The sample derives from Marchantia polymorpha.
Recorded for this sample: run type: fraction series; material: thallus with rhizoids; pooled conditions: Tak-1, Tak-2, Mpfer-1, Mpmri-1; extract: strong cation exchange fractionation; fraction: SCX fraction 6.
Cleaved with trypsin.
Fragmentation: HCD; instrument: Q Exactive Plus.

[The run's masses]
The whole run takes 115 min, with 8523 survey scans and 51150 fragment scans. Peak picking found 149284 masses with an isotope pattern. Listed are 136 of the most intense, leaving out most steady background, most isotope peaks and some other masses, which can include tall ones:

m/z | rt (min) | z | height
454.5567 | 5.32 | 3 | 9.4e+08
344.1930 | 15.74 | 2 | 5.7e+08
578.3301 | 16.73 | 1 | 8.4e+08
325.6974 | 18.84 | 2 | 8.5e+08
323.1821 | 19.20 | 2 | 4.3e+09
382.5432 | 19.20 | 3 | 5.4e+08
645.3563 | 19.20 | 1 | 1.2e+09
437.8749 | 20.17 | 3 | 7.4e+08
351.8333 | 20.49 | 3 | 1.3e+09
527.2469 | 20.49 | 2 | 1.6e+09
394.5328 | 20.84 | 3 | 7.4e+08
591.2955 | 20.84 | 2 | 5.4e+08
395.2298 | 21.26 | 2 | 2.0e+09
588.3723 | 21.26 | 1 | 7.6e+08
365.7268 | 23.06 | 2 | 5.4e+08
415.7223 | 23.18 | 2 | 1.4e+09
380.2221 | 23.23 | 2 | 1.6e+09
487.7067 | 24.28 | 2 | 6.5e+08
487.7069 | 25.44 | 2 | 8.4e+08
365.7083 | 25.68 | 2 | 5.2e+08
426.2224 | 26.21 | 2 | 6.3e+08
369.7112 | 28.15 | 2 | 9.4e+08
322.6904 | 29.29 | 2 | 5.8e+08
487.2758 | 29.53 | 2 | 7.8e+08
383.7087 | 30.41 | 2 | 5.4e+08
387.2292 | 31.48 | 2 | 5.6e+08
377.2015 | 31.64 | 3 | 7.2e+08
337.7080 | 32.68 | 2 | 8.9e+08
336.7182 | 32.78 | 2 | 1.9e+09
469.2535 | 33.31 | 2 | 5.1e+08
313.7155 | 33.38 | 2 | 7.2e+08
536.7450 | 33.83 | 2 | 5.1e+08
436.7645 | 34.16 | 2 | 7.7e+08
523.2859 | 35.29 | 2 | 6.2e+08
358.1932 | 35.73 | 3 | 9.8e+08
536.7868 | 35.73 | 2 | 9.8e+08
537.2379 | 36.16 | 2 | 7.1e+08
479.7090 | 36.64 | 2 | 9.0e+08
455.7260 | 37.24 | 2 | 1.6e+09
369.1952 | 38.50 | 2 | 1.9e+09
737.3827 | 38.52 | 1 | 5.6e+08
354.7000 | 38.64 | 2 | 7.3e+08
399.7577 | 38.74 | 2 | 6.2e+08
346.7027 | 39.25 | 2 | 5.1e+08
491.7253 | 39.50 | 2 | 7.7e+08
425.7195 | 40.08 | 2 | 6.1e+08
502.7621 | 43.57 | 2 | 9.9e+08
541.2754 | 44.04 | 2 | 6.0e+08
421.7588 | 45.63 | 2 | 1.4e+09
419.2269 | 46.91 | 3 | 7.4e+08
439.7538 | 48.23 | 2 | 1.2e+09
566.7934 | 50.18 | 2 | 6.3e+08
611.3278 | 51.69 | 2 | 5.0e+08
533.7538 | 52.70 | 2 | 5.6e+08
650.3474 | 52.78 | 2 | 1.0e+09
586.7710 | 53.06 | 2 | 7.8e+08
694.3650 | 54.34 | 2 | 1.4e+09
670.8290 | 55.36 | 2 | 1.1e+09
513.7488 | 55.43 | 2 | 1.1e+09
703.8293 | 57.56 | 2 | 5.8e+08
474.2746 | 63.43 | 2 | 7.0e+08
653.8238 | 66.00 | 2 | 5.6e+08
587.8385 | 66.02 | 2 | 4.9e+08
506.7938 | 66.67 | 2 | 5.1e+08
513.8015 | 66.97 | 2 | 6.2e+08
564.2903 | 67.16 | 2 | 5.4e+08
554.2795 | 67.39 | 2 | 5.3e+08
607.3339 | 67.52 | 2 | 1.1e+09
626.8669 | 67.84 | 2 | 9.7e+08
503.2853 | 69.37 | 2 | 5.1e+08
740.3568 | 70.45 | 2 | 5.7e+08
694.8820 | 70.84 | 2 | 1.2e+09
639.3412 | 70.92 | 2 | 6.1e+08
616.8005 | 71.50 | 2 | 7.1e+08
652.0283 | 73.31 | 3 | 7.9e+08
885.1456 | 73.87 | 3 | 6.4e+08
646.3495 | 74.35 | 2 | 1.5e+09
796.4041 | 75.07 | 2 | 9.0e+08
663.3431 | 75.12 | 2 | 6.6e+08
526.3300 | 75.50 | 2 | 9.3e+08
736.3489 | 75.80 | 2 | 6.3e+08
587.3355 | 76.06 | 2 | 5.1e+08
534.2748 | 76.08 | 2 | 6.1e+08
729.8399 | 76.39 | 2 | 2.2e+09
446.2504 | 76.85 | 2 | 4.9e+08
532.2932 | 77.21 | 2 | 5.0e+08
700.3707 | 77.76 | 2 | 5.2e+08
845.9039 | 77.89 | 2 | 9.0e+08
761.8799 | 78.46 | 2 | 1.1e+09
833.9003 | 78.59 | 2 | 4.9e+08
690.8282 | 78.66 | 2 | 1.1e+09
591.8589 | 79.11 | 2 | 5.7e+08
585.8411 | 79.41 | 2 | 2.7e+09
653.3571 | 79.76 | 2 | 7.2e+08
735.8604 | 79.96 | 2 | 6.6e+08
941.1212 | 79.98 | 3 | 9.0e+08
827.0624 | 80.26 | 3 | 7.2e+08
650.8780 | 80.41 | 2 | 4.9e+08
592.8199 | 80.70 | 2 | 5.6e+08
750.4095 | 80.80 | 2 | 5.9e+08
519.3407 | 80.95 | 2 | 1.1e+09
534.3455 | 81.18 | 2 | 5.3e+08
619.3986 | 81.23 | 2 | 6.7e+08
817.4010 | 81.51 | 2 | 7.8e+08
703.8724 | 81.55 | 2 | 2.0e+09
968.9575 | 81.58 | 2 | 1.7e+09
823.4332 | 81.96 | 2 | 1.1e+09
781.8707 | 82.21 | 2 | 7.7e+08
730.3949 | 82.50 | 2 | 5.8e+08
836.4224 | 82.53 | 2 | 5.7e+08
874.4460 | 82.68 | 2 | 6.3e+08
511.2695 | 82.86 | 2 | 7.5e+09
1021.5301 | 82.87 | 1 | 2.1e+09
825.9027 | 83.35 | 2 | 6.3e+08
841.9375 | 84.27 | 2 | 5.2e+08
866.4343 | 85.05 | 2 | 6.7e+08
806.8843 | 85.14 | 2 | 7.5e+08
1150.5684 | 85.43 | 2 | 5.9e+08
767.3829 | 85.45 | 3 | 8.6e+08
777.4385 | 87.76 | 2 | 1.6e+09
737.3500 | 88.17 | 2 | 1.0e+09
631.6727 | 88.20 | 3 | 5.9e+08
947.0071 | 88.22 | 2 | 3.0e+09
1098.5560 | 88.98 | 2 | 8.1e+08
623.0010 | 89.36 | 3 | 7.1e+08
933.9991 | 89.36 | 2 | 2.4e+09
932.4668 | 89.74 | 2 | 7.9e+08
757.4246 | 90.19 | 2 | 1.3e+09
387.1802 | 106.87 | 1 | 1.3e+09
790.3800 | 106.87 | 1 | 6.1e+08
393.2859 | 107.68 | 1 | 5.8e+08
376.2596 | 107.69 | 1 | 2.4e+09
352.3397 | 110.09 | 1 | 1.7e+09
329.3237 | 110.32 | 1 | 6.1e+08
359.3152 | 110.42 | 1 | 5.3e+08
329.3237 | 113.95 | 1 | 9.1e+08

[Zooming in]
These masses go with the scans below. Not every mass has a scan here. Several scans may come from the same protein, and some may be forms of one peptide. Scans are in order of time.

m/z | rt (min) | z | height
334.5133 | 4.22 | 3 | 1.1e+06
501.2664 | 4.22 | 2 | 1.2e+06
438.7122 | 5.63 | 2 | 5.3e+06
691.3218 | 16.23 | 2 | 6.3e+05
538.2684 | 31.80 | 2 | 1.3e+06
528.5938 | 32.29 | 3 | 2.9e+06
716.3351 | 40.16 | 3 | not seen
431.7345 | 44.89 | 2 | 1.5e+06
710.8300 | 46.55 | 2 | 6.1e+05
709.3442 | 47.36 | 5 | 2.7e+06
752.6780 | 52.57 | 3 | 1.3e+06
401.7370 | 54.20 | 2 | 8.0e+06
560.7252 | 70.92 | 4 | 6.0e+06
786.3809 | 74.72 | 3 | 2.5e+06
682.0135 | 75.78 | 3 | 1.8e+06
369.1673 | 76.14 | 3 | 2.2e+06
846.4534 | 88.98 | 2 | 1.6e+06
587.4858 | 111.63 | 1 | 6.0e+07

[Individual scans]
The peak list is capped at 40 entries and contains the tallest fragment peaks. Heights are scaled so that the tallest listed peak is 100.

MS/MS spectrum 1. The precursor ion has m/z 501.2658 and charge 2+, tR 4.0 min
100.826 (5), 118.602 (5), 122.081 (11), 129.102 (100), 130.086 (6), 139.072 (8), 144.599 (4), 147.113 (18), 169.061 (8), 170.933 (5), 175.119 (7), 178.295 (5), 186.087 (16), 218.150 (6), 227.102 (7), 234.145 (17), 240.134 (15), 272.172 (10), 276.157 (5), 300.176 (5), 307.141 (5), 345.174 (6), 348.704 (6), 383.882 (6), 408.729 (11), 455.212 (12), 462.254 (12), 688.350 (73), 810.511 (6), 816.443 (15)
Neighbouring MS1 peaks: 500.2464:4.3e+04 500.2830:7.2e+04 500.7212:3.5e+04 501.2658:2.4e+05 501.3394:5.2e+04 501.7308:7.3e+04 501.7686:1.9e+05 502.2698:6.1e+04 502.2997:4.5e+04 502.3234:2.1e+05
Matches:
* GQKPEVESK [0.99]
From: tRNA ligase phosphodiesterase domain-containing protein (Mp_1g05970, A0AAF6AM02)
Peak annotations:
y1 147.11
y2 234.15
y4 462.25
y6 688.35
y7 816.44
y7^2 408.73
b2 186.09
y1-H2O 129.10
y1-NH3 130.09
y3-H2O 345.17
b2-NH3 169.06
internal PE 227.10
internal PEVE 455.21

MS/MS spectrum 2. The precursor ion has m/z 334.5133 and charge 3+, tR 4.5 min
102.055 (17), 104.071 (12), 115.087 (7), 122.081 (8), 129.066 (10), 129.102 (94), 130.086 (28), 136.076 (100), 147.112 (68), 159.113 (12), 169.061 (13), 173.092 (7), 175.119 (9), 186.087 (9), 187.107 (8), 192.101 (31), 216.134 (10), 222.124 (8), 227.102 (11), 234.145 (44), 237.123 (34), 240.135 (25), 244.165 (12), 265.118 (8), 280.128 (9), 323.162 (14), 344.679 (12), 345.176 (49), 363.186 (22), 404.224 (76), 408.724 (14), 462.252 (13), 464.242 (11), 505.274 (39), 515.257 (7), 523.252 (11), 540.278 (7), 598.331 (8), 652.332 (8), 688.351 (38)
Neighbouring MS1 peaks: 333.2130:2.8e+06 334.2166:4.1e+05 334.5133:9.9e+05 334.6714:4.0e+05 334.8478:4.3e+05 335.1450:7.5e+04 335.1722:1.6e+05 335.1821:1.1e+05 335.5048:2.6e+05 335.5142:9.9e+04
The same neutral mass as scan 1, at another charge and at about the same time. Shared peaks include scan 1's b2, y1, y2, y4, y6 and y7^2.
Matches:
* GQKPEVESK [0.99]
From: tRNA ligase phosphodiesterase domain-containing protein (Mp_1g05970, A0AAF6AM02)
Peak annotations:
y1 147.11
y2 234.15
y3 363.19
y4 462.25
y6 688.35
y6^2 344.68
y7^2 408.72
b2 186.09
b5 540.28
y1-H2O 129.10
y1-NH3 130.09
y2-H2O 216.13
y3-H2O 345.18
y3-H2O^2 173.09
y8-NH3^2 464.24
b2-NH3 169.06
b5-NH3 523.25
imm. E 102.06

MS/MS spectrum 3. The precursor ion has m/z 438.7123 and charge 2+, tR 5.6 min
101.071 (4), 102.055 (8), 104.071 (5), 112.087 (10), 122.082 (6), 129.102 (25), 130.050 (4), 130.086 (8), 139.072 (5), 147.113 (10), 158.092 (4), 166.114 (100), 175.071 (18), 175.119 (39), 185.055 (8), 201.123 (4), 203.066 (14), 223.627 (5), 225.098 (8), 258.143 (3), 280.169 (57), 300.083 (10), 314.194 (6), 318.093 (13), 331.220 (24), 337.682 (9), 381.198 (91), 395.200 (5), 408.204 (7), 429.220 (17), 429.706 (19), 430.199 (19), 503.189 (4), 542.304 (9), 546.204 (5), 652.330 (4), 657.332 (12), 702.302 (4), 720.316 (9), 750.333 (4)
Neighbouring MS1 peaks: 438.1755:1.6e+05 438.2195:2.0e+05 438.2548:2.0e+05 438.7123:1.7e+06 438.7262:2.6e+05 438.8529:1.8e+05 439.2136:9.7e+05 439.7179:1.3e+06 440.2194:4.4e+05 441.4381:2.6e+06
Matches:
* DSDIDRR [0.85]
From: Uncharacterized protein (AXG93_4129s1180, A0A176VES5)
Peak annotations:
y1 175.12
y2 331.22
y4^2 280.17
y5^2 337.68
y6^2 381.20
b2 203.07
b3 318.09
b5 546.20
b6 702.30
y1-NH3 158.09
y2-NH3 314.19
y3-NH3 429.22
y4-NH3 542.30
y5-NH3 657.33
b2-H2O 185.06
b3-H2O 300.08
a2 175.07
parent-H2O^2 429.71
parent-NH3^2 430.20
imm. R-NH3 112.09

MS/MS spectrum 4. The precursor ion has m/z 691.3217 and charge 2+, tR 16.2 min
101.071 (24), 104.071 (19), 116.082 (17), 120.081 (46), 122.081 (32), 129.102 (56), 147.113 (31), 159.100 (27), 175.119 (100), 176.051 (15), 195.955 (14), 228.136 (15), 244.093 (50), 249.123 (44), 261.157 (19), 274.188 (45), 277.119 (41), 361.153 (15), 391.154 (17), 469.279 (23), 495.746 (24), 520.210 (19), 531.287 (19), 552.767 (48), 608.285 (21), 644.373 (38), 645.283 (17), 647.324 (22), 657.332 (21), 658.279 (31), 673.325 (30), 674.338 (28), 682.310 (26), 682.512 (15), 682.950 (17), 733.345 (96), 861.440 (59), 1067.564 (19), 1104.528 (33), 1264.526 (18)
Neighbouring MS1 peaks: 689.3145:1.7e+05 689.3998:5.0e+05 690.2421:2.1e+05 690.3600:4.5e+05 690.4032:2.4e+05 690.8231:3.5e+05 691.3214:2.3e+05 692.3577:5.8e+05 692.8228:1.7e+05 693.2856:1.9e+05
Matches:
* FENEKSDQEVR at M+1 [0.99]
From: tRNA ligase phosphodiesterase domain-containing protein (Mp_1g05970, A0AAF6AM02)
Peak annotations:
y1 175.12
y2 274.19
y4 531.29
y6 733.35
y7 861.44
y8^2 495.75
y9 1104.53
y9^2 552.77
b2 277.12
b4 520.21
y10-H2O^2 608.29
a2 249.12
parent-NH3^2 682.31
internal EN 244.09
imm. Q 101.07
imm. F 120.08

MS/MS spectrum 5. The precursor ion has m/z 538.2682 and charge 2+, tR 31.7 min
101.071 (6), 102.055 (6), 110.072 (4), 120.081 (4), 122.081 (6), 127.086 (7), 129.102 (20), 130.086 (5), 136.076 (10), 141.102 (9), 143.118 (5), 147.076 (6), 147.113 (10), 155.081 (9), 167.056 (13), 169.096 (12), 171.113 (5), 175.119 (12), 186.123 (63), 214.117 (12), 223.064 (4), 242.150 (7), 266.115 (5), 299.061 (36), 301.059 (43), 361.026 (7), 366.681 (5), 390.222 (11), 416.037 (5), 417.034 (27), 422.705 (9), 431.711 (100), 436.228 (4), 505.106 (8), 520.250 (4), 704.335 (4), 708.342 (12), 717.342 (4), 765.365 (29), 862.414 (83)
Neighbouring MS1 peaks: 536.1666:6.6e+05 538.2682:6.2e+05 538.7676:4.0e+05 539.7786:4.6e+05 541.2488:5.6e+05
Matches:
* NVPGSNANFR [0.99]
From: tRNA ligase phosphodiesterase domain-containing protein (Mp_1g05970, A0AAF6AM02)
Peak annotations:
y1 175.12
y3 436.23
y6 708.34
y7 765.37
y8 862.41
y8^2 431.71
b2 214.12
y8-H2O^2 422.71
a2 186.12
internal PG-CO 127.09
internal PG 155.08
imm. F 120.08

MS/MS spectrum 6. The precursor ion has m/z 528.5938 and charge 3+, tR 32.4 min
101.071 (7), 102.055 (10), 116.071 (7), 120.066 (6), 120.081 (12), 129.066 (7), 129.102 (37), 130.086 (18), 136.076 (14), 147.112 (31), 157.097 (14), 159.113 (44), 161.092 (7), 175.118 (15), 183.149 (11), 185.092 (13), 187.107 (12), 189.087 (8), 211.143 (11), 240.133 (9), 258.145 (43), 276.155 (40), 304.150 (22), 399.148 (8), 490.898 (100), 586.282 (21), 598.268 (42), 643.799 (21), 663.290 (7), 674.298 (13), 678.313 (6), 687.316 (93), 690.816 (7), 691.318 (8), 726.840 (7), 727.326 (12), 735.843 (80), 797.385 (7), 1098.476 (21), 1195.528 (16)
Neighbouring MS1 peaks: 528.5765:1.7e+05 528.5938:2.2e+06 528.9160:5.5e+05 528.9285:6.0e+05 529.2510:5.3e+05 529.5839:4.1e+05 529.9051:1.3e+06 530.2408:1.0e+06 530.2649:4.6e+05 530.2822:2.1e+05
Matches:
* IPSDNLNRPGEDEK [0.99]
From: Uncharacterized protein (AXG93_4129s1180, A0A176VES5)
Peak annotations:
y1 147.11
y2 276.16
y6 674.30
y10^2 586.28
y11^2 643.80
y12^2 687.32
y13^2 735.84
y13^3 490.90
b2 211.14
y1-H2O 129.10
y1-NH3 130.09
y2-H2O 258.15
y12-H2O^2 678.31
y13-H2O^2 726.84
y13-NH3^2 727.33
a2 183.15
internal PS-CO 157.10
internal PS 185.09
internal PGED 399.15
imm. E 102.06

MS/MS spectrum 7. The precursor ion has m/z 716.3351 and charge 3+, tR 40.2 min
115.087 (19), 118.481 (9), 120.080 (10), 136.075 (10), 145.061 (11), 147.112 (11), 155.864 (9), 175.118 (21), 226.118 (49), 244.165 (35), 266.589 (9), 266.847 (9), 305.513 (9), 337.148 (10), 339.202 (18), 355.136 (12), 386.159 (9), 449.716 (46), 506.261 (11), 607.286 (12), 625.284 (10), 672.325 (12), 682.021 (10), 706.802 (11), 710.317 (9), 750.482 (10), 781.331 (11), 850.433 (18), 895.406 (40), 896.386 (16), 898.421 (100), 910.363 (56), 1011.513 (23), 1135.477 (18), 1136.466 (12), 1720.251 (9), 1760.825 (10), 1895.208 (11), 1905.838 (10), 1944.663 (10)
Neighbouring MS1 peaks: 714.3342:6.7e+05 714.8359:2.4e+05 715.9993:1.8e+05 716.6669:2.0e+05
Matches:
* GAHGENGSAEPQLPEAENGGPK at M+1 [0.90]
From: Uncharacterized protein (AXG93_4831s1400, A0A176W8N4)
Peak annotations:
y1 147.11
y2 244.17
y7 672.33
y9 898.42
y9^2 449.72
y10 1011.51
y10^2 506.26
b9 781.33
b10 910.36
b12 1135.48
parent-NH3^3 710.32
internal GS 145.06
internal PQ 226.12
internal PQL 339.20

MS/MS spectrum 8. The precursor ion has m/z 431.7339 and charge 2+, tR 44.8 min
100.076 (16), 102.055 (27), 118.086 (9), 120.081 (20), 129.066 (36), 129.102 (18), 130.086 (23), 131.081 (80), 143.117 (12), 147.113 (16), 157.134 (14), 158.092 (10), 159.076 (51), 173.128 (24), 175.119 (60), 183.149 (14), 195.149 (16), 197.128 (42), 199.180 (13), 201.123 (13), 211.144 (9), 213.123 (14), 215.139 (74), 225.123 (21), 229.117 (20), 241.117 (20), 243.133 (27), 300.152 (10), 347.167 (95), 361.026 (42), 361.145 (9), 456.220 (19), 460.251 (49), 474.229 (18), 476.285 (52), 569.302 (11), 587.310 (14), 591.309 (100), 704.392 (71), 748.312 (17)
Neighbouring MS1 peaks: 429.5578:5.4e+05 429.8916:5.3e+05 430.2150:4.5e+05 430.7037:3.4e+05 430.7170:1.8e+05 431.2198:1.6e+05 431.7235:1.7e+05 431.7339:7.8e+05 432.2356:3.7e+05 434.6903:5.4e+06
Matches:
* SALDSLTR [0.99]
From: a variant or close relative of tRNA ligase phosphodiesterase domain-containing protein (Mp_1g05970, A0AAF6AM02)
Peak annotations:
y1 175.12
y4 476.29
y5 591.31
y6 704.39
b2 159.08
y1-NH3 158.09
a2 131.08
internal ALD 300.15

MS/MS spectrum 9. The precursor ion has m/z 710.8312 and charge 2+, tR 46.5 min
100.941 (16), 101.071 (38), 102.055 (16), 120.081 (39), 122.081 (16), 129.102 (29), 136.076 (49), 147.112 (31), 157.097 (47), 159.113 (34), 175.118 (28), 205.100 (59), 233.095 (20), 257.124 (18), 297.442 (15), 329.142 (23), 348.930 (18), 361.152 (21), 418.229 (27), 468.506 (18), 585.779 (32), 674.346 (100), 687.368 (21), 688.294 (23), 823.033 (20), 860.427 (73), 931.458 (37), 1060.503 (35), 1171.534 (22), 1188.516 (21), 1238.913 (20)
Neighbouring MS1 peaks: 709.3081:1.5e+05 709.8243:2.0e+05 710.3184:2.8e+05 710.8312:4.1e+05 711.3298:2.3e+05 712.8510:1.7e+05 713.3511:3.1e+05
Matches:
* TMQEAWGAQAAEK [0.99]
From: tRNA ligase phosphodiesterase domain-containing protein (Mp_1g05970, A0AAF6AM02)
Peak annotations:
y1 147.11
y4 418.23
y7 674.35
y8 860.43
y9 931.46
y10 1060.50
b2 233.10
b3 361.15
y1-H2O 129.10
y11-NH3 1171.53
y11-H2O^2 585.78
a2 205.10
internal GAQ 257.12
imm. Q 101.07
imm. E 102.06

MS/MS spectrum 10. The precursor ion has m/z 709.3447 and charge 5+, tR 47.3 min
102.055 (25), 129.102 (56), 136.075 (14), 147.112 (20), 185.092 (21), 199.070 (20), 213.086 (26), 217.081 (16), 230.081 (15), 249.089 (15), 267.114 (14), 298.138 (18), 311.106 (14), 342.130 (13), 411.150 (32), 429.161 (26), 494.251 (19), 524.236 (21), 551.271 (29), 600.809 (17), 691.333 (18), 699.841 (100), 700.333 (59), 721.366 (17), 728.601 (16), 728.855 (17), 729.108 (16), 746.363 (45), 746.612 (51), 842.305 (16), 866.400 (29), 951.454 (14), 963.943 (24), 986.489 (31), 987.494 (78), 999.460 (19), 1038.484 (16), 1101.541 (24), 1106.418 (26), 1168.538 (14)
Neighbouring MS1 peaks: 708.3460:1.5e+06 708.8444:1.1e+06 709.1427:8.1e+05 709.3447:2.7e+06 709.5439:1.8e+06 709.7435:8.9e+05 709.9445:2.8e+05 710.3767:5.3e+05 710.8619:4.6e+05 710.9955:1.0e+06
Matches:
* ETESIASVKPSAATATAGEDKEAASTSTETEESKK at M+1 [0.90]
From: Uncharacterized protein (AXG93_4129s1180, A0A176VES5)
Peak annotations:
y1 147.11
y6 721.37
y8 951.45
y9 1038.48
y18^2 963.94
y19^2 999.46
y20^3 700.33
y26^3 866.40
b12^2 600.81
y1-H2O 129.10
b2-H2O 213.09
b3-H2O 342.13
b4-H2O 429.16
a1 102.06

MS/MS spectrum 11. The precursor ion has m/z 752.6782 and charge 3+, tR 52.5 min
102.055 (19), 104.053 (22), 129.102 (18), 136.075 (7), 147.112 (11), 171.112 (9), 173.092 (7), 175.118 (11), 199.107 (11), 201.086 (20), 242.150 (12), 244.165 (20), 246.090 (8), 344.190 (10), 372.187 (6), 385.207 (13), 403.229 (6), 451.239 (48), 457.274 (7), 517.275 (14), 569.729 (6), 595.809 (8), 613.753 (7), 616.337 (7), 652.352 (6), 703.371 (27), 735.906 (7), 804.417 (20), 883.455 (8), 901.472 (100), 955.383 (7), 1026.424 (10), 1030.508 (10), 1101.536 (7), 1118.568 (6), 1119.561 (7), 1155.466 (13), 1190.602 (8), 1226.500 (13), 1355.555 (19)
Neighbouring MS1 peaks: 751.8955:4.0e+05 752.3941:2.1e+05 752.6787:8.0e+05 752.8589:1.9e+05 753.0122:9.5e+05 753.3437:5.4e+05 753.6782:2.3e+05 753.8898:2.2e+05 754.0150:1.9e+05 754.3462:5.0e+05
Matches:
* MNGALDHSEAEAEPTSVNVER [0.99]
From: Uncharacterized protein (AXG93_4831s1400, A0A176W8N4)
Peak annotations:
y1 175.12
y3 403.23
y4 517.28
y5 616.34
y6 703.37
y7 804.42
y8 901.47
y8^2 451.24
y9 1030.51
y10 1101.54
b2 246.09
b9 955.38
b10 1026.42
b11 1155.47
b12 1226.50
b12^2 613.75
b13 1355.56
y8-H2O 883.46
b11-NH3^2 569.73
internal PT-CO 171.11
internal EA-CO 173.09
internal PT 199.11
internal EA 201.09
internal GAL 242.15
internal PTSV 385.21
imm. E 102.06
imm. M 104.05

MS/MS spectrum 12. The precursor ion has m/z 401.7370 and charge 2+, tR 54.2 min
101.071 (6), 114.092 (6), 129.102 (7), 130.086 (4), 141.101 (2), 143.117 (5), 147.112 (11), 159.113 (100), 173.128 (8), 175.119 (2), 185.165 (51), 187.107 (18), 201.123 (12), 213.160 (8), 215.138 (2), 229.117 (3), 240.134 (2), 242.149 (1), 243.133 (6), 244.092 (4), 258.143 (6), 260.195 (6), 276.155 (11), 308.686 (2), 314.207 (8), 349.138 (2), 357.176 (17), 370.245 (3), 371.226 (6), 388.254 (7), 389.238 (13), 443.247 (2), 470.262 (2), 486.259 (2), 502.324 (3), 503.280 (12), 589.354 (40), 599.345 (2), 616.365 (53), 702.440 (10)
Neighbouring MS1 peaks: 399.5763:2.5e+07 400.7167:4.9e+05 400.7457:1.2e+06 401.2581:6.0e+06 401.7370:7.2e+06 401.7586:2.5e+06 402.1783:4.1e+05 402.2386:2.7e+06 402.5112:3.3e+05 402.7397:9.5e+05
Matches:
* SVLDQLK [0.99]
From: tRNA ligase phosphodiesterase domain-containing protein (Mp_1g05970, A0AAF6AM02)
Peak annotations:
y1 147.11
y2 260.20
y3 388.25
y4 503.28
y5 616.37
y5^2 308.69
b2 187.11
y1-H2O 129.10
y1-NH3 130.09
y3-H2O 370.25
y3-NH3 371.23
y4-NH3 486.26
a2 159.11
internal VL-CO 185.17
internal LD-CO 201.12
internal VL 213.16
internal LD 229.12
internal QL 242.15
internal DQ 244.09
internal LDQ 357.18
internal LDQL 470.26
imm. Q 101.07

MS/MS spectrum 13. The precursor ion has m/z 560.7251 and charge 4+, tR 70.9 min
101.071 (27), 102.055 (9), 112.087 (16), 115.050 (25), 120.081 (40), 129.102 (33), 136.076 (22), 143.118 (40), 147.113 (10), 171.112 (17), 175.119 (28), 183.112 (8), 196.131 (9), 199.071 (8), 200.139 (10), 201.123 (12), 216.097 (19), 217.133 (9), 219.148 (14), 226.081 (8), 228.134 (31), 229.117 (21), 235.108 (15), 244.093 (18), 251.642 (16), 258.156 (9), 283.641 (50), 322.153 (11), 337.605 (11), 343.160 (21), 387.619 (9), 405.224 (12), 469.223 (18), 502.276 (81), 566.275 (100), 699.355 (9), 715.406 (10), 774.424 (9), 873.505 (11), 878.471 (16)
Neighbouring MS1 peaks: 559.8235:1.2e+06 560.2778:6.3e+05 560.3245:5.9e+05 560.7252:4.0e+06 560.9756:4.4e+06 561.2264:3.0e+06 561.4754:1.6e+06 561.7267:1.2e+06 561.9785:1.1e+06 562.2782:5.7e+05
Matches: no peptide assigned

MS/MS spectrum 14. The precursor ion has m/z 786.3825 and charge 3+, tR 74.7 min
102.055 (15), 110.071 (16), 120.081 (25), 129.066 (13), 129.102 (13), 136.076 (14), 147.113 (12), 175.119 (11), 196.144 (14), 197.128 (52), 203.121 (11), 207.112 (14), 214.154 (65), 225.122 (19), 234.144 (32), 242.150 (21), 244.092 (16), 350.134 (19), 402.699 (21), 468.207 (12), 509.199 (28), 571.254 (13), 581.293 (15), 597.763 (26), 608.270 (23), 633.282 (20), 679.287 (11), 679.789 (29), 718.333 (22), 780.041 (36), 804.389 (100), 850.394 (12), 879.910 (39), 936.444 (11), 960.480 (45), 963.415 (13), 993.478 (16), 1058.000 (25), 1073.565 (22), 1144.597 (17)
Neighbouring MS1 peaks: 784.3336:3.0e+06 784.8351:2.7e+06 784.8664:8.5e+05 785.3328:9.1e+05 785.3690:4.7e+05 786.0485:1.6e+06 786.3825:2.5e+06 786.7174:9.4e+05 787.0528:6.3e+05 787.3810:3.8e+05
Matches:
* QIENIC(+57.02)ESTHAIGVPVVC(+57.02)DSK at M+1 [0.99]
From: tRNA ligase phosphodiesterase domain-containing protein (Mp_1g05970, A0AAF6AM02)
Peak annotations:
y1 147.11
y2 234.14
y4 509.20
y5 608.27
y7 804.39
y7^2 402.70
y9 960.48
y10 1073.57
y11 1144.60
y16^2 879.91
y17^2 936.44
y18^2 993.48
y19^2 1058.00
b2 242.15
y1-H2O 129.10
b2-NH3 225.12
b4-NH3 468.21
b5-NH3 581.29
b10-H2O^2 597.76
b11-H2O^2 633.28
b13-H2O^2 718.33
a2 214.15
parent-H2O^3 780.04
internal VP 197.13
internal EN 244.09
internal PVVC(+57.02)D 571.25
imm. E 102.06
imm. H 110.07

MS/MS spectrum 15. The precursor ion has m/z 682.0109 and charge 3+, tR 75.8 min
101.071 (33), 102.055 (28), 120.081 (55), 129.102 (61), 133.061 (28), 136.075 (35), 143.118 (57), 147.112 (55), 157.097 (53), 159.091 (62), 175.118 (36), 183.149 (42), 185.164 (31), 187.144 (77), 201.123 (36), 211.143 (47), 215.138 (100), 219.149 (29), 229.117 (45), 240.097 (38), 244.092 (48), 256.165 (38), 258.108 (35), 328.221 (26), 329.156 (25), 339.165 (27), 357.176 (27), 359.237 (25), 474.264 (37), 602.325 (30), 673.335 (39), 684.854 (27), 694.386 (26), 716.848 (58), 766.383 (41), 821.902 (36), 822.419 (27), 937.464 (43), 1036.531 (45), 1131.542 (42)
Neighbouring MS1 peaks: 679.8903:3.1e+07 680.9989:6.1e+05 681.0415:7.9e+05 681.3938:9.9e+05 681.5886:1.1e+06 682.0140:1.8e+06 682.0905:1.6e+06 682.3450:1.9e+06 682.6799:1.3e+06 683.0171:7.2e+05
Matches:
* VGVEQVSTLDETEHLM(+15.99)LK [0.90]
From: tRNA ligase phosphodiesterase domain-containing protein (Mp_1g05970, A0AAF6AM02)
Peak annotations:
y1 147.11
y9 1131.54
y11^2 673.34
y12^2 716.85
y13^2 766.38
b2 157.10
b3 256.17
y12-CH4SO^2 684.85
y14-NH3^2 821.90
a2 129.10
internal VEQ-H2O 339.17
internal VEQ 357.18
imm. Q 101.07
imm. E 102.06

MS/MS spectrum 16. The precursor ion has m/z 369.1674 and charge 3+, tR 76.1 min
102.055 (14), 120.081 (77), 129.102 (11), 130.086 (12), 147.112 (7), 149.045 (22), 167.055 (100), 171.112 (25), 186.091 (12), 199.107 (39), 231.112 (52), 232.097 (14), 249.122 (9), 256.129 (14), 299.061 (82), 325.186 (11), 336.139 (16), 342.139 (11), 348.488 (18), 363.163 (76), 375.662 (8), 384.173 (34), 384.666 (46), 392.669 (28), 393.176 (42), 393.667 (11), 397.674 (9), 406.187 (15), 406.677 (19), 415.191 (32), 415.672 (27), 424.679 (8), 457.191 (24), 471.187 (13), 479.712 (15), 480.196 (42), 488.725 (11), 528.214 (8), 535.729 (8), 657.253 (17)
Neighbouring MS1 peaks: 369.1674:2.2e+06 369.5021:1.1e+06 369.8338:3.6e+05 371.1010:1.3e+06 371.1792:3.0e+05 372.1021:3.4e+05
Matches: unidentified

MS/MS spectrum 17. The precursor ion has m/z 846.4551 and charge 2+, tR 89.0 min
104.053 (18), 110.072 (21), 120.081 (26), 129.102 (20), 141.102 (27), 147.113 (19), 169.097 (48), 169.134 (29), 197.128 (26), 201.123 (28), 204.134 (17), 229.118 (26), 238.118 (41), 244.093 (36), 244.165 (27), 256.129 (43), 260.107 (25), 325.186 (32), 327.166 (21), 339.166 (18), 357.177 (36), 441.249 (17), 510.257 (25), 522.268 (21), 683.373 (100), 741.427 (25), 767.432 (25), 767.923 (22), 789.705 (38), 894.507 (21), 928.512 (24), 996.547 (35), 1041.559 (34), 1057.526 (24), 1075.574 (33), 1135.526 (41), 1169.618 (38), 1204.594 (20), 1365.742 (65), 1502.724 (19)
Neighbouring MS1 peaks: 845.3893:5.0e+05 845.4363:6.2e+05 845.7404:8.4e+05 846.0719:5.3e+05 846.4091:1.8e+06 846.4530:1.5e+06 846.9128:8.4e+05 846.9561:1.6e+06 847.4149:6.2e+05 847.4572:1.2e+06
Matches:
* ASPAPVQFTALVFTDK [0.99]
From: tRNA ligase phosphodiesterase domain-containing protein (Mp_1g05970, A0AAF6AM02)
Peak annotations:
y1 147.11
y4 510.26
y9 1041.56
y10 1169.62
y12 1365.74
y12^2 683.37
b3 256.13
b4 327.17
y1-H2O 129.10
b3-H2O 238.12
internal PVQ 325.19
imm. F 120.08

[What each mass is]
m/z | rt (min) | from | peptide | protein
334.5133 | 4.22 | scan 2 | GQKPEVESK | tRNA ligase phosphodiesterase domain-containing protein (A0AAF6AM02)
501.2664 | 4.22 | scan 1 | GQKPEVESK | tRNA ligase phosphodiesterase domain-containing protein (A0AAF6AM02)
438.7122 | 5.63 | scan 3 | DSDIDRR | Uncharacterized protein (A0A176VES5)
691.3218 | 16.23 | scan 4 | FENEKSDQEVR at M+1 | tRNA ligase phosphodiesterase domain-containing protein (A0AAF6AM02)
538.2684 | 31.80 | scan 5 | NVPGSNANFR | tRNA ligase phosphodiesterase domain-containing protein (A0AAF6AM02)
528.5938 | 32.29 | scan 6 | IPSDNLNRPGEDEK | Uncharacterized protein (A0A176VES5)
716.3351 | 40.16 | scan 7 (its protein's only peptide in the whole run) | GAHGENGSAEPQLPEAENGGPK at M+1 | Uncharacterized protein (A0A176W8N4) (rests on one peptide)
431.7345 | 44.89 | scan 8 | SALDSLTR | a variant or close relative of tRNA ligase phosphodiesterase domain-containing protein (A0AAF6AM02)
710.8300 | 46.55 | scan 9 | TMQEAWGAQAAEK | tRNA ligase phosphodiesterase domain-containing protein (A0AAF6AM02)
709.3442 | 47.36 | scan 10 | ETESIASVKPSAATATAGEDKEAASTSTETEESKK at M+1 | Uncharacterized protein (A0A176VES5)
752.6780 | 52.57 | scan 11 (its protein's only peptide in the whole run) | MNGALDHSEAEAEPTSVNVER | Uncharacterized protein (A0A176W8N4) (rests on one peptide)
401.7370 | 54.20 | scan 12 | SVLDQLK | tRNA ligase phosphodiesterase domain-containing protein (A0AAF6AM02)
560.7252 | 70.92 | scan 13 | unknown | -
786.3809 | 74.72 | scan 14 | QIENIC(+57.02)ESTHAIGVPVVC(+57.02)DSK at M+1 | tRNA ligase phosphodiesterase domain-containing protein (A0AAF6AM02)
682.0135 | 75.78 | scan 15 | VGVEQVSTLDETEHLM(+15.99)LK | tRNA ligase phosphodiesterase domain-containing protein (A0AAF6AM02)
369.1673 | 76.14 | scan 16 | unknown | -
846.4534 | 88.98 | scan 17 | ASPAPVQFTALVFTDK | tRNA ligase phosphodiesterase domain-containing protein (A0AAF6AM02)
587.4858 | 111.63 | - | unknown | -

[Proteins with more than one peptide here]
- Scans 1, 2, 4, 5, 8, 9, 12, 14, 15 and 17: 9 peptides of tRNA ligase phosphodiesterase domain-containing protein (Mp_1g05970, A0AAF6AM02) or of its close relatives.
- Scans 3, 6 and 10: 3 peptides of Uncharacterized protein (AXG93_4129s1180, A0A176VES5). These scans cover residues 176-182, 400-413 and 455-489 of its 588 residues.
- Scans 7 and 11: 2 peptides of Uncharacterized protein (AXG93_4831s1400, A0A176W8N4). These scans cover residues 140-182 of its 477 residues.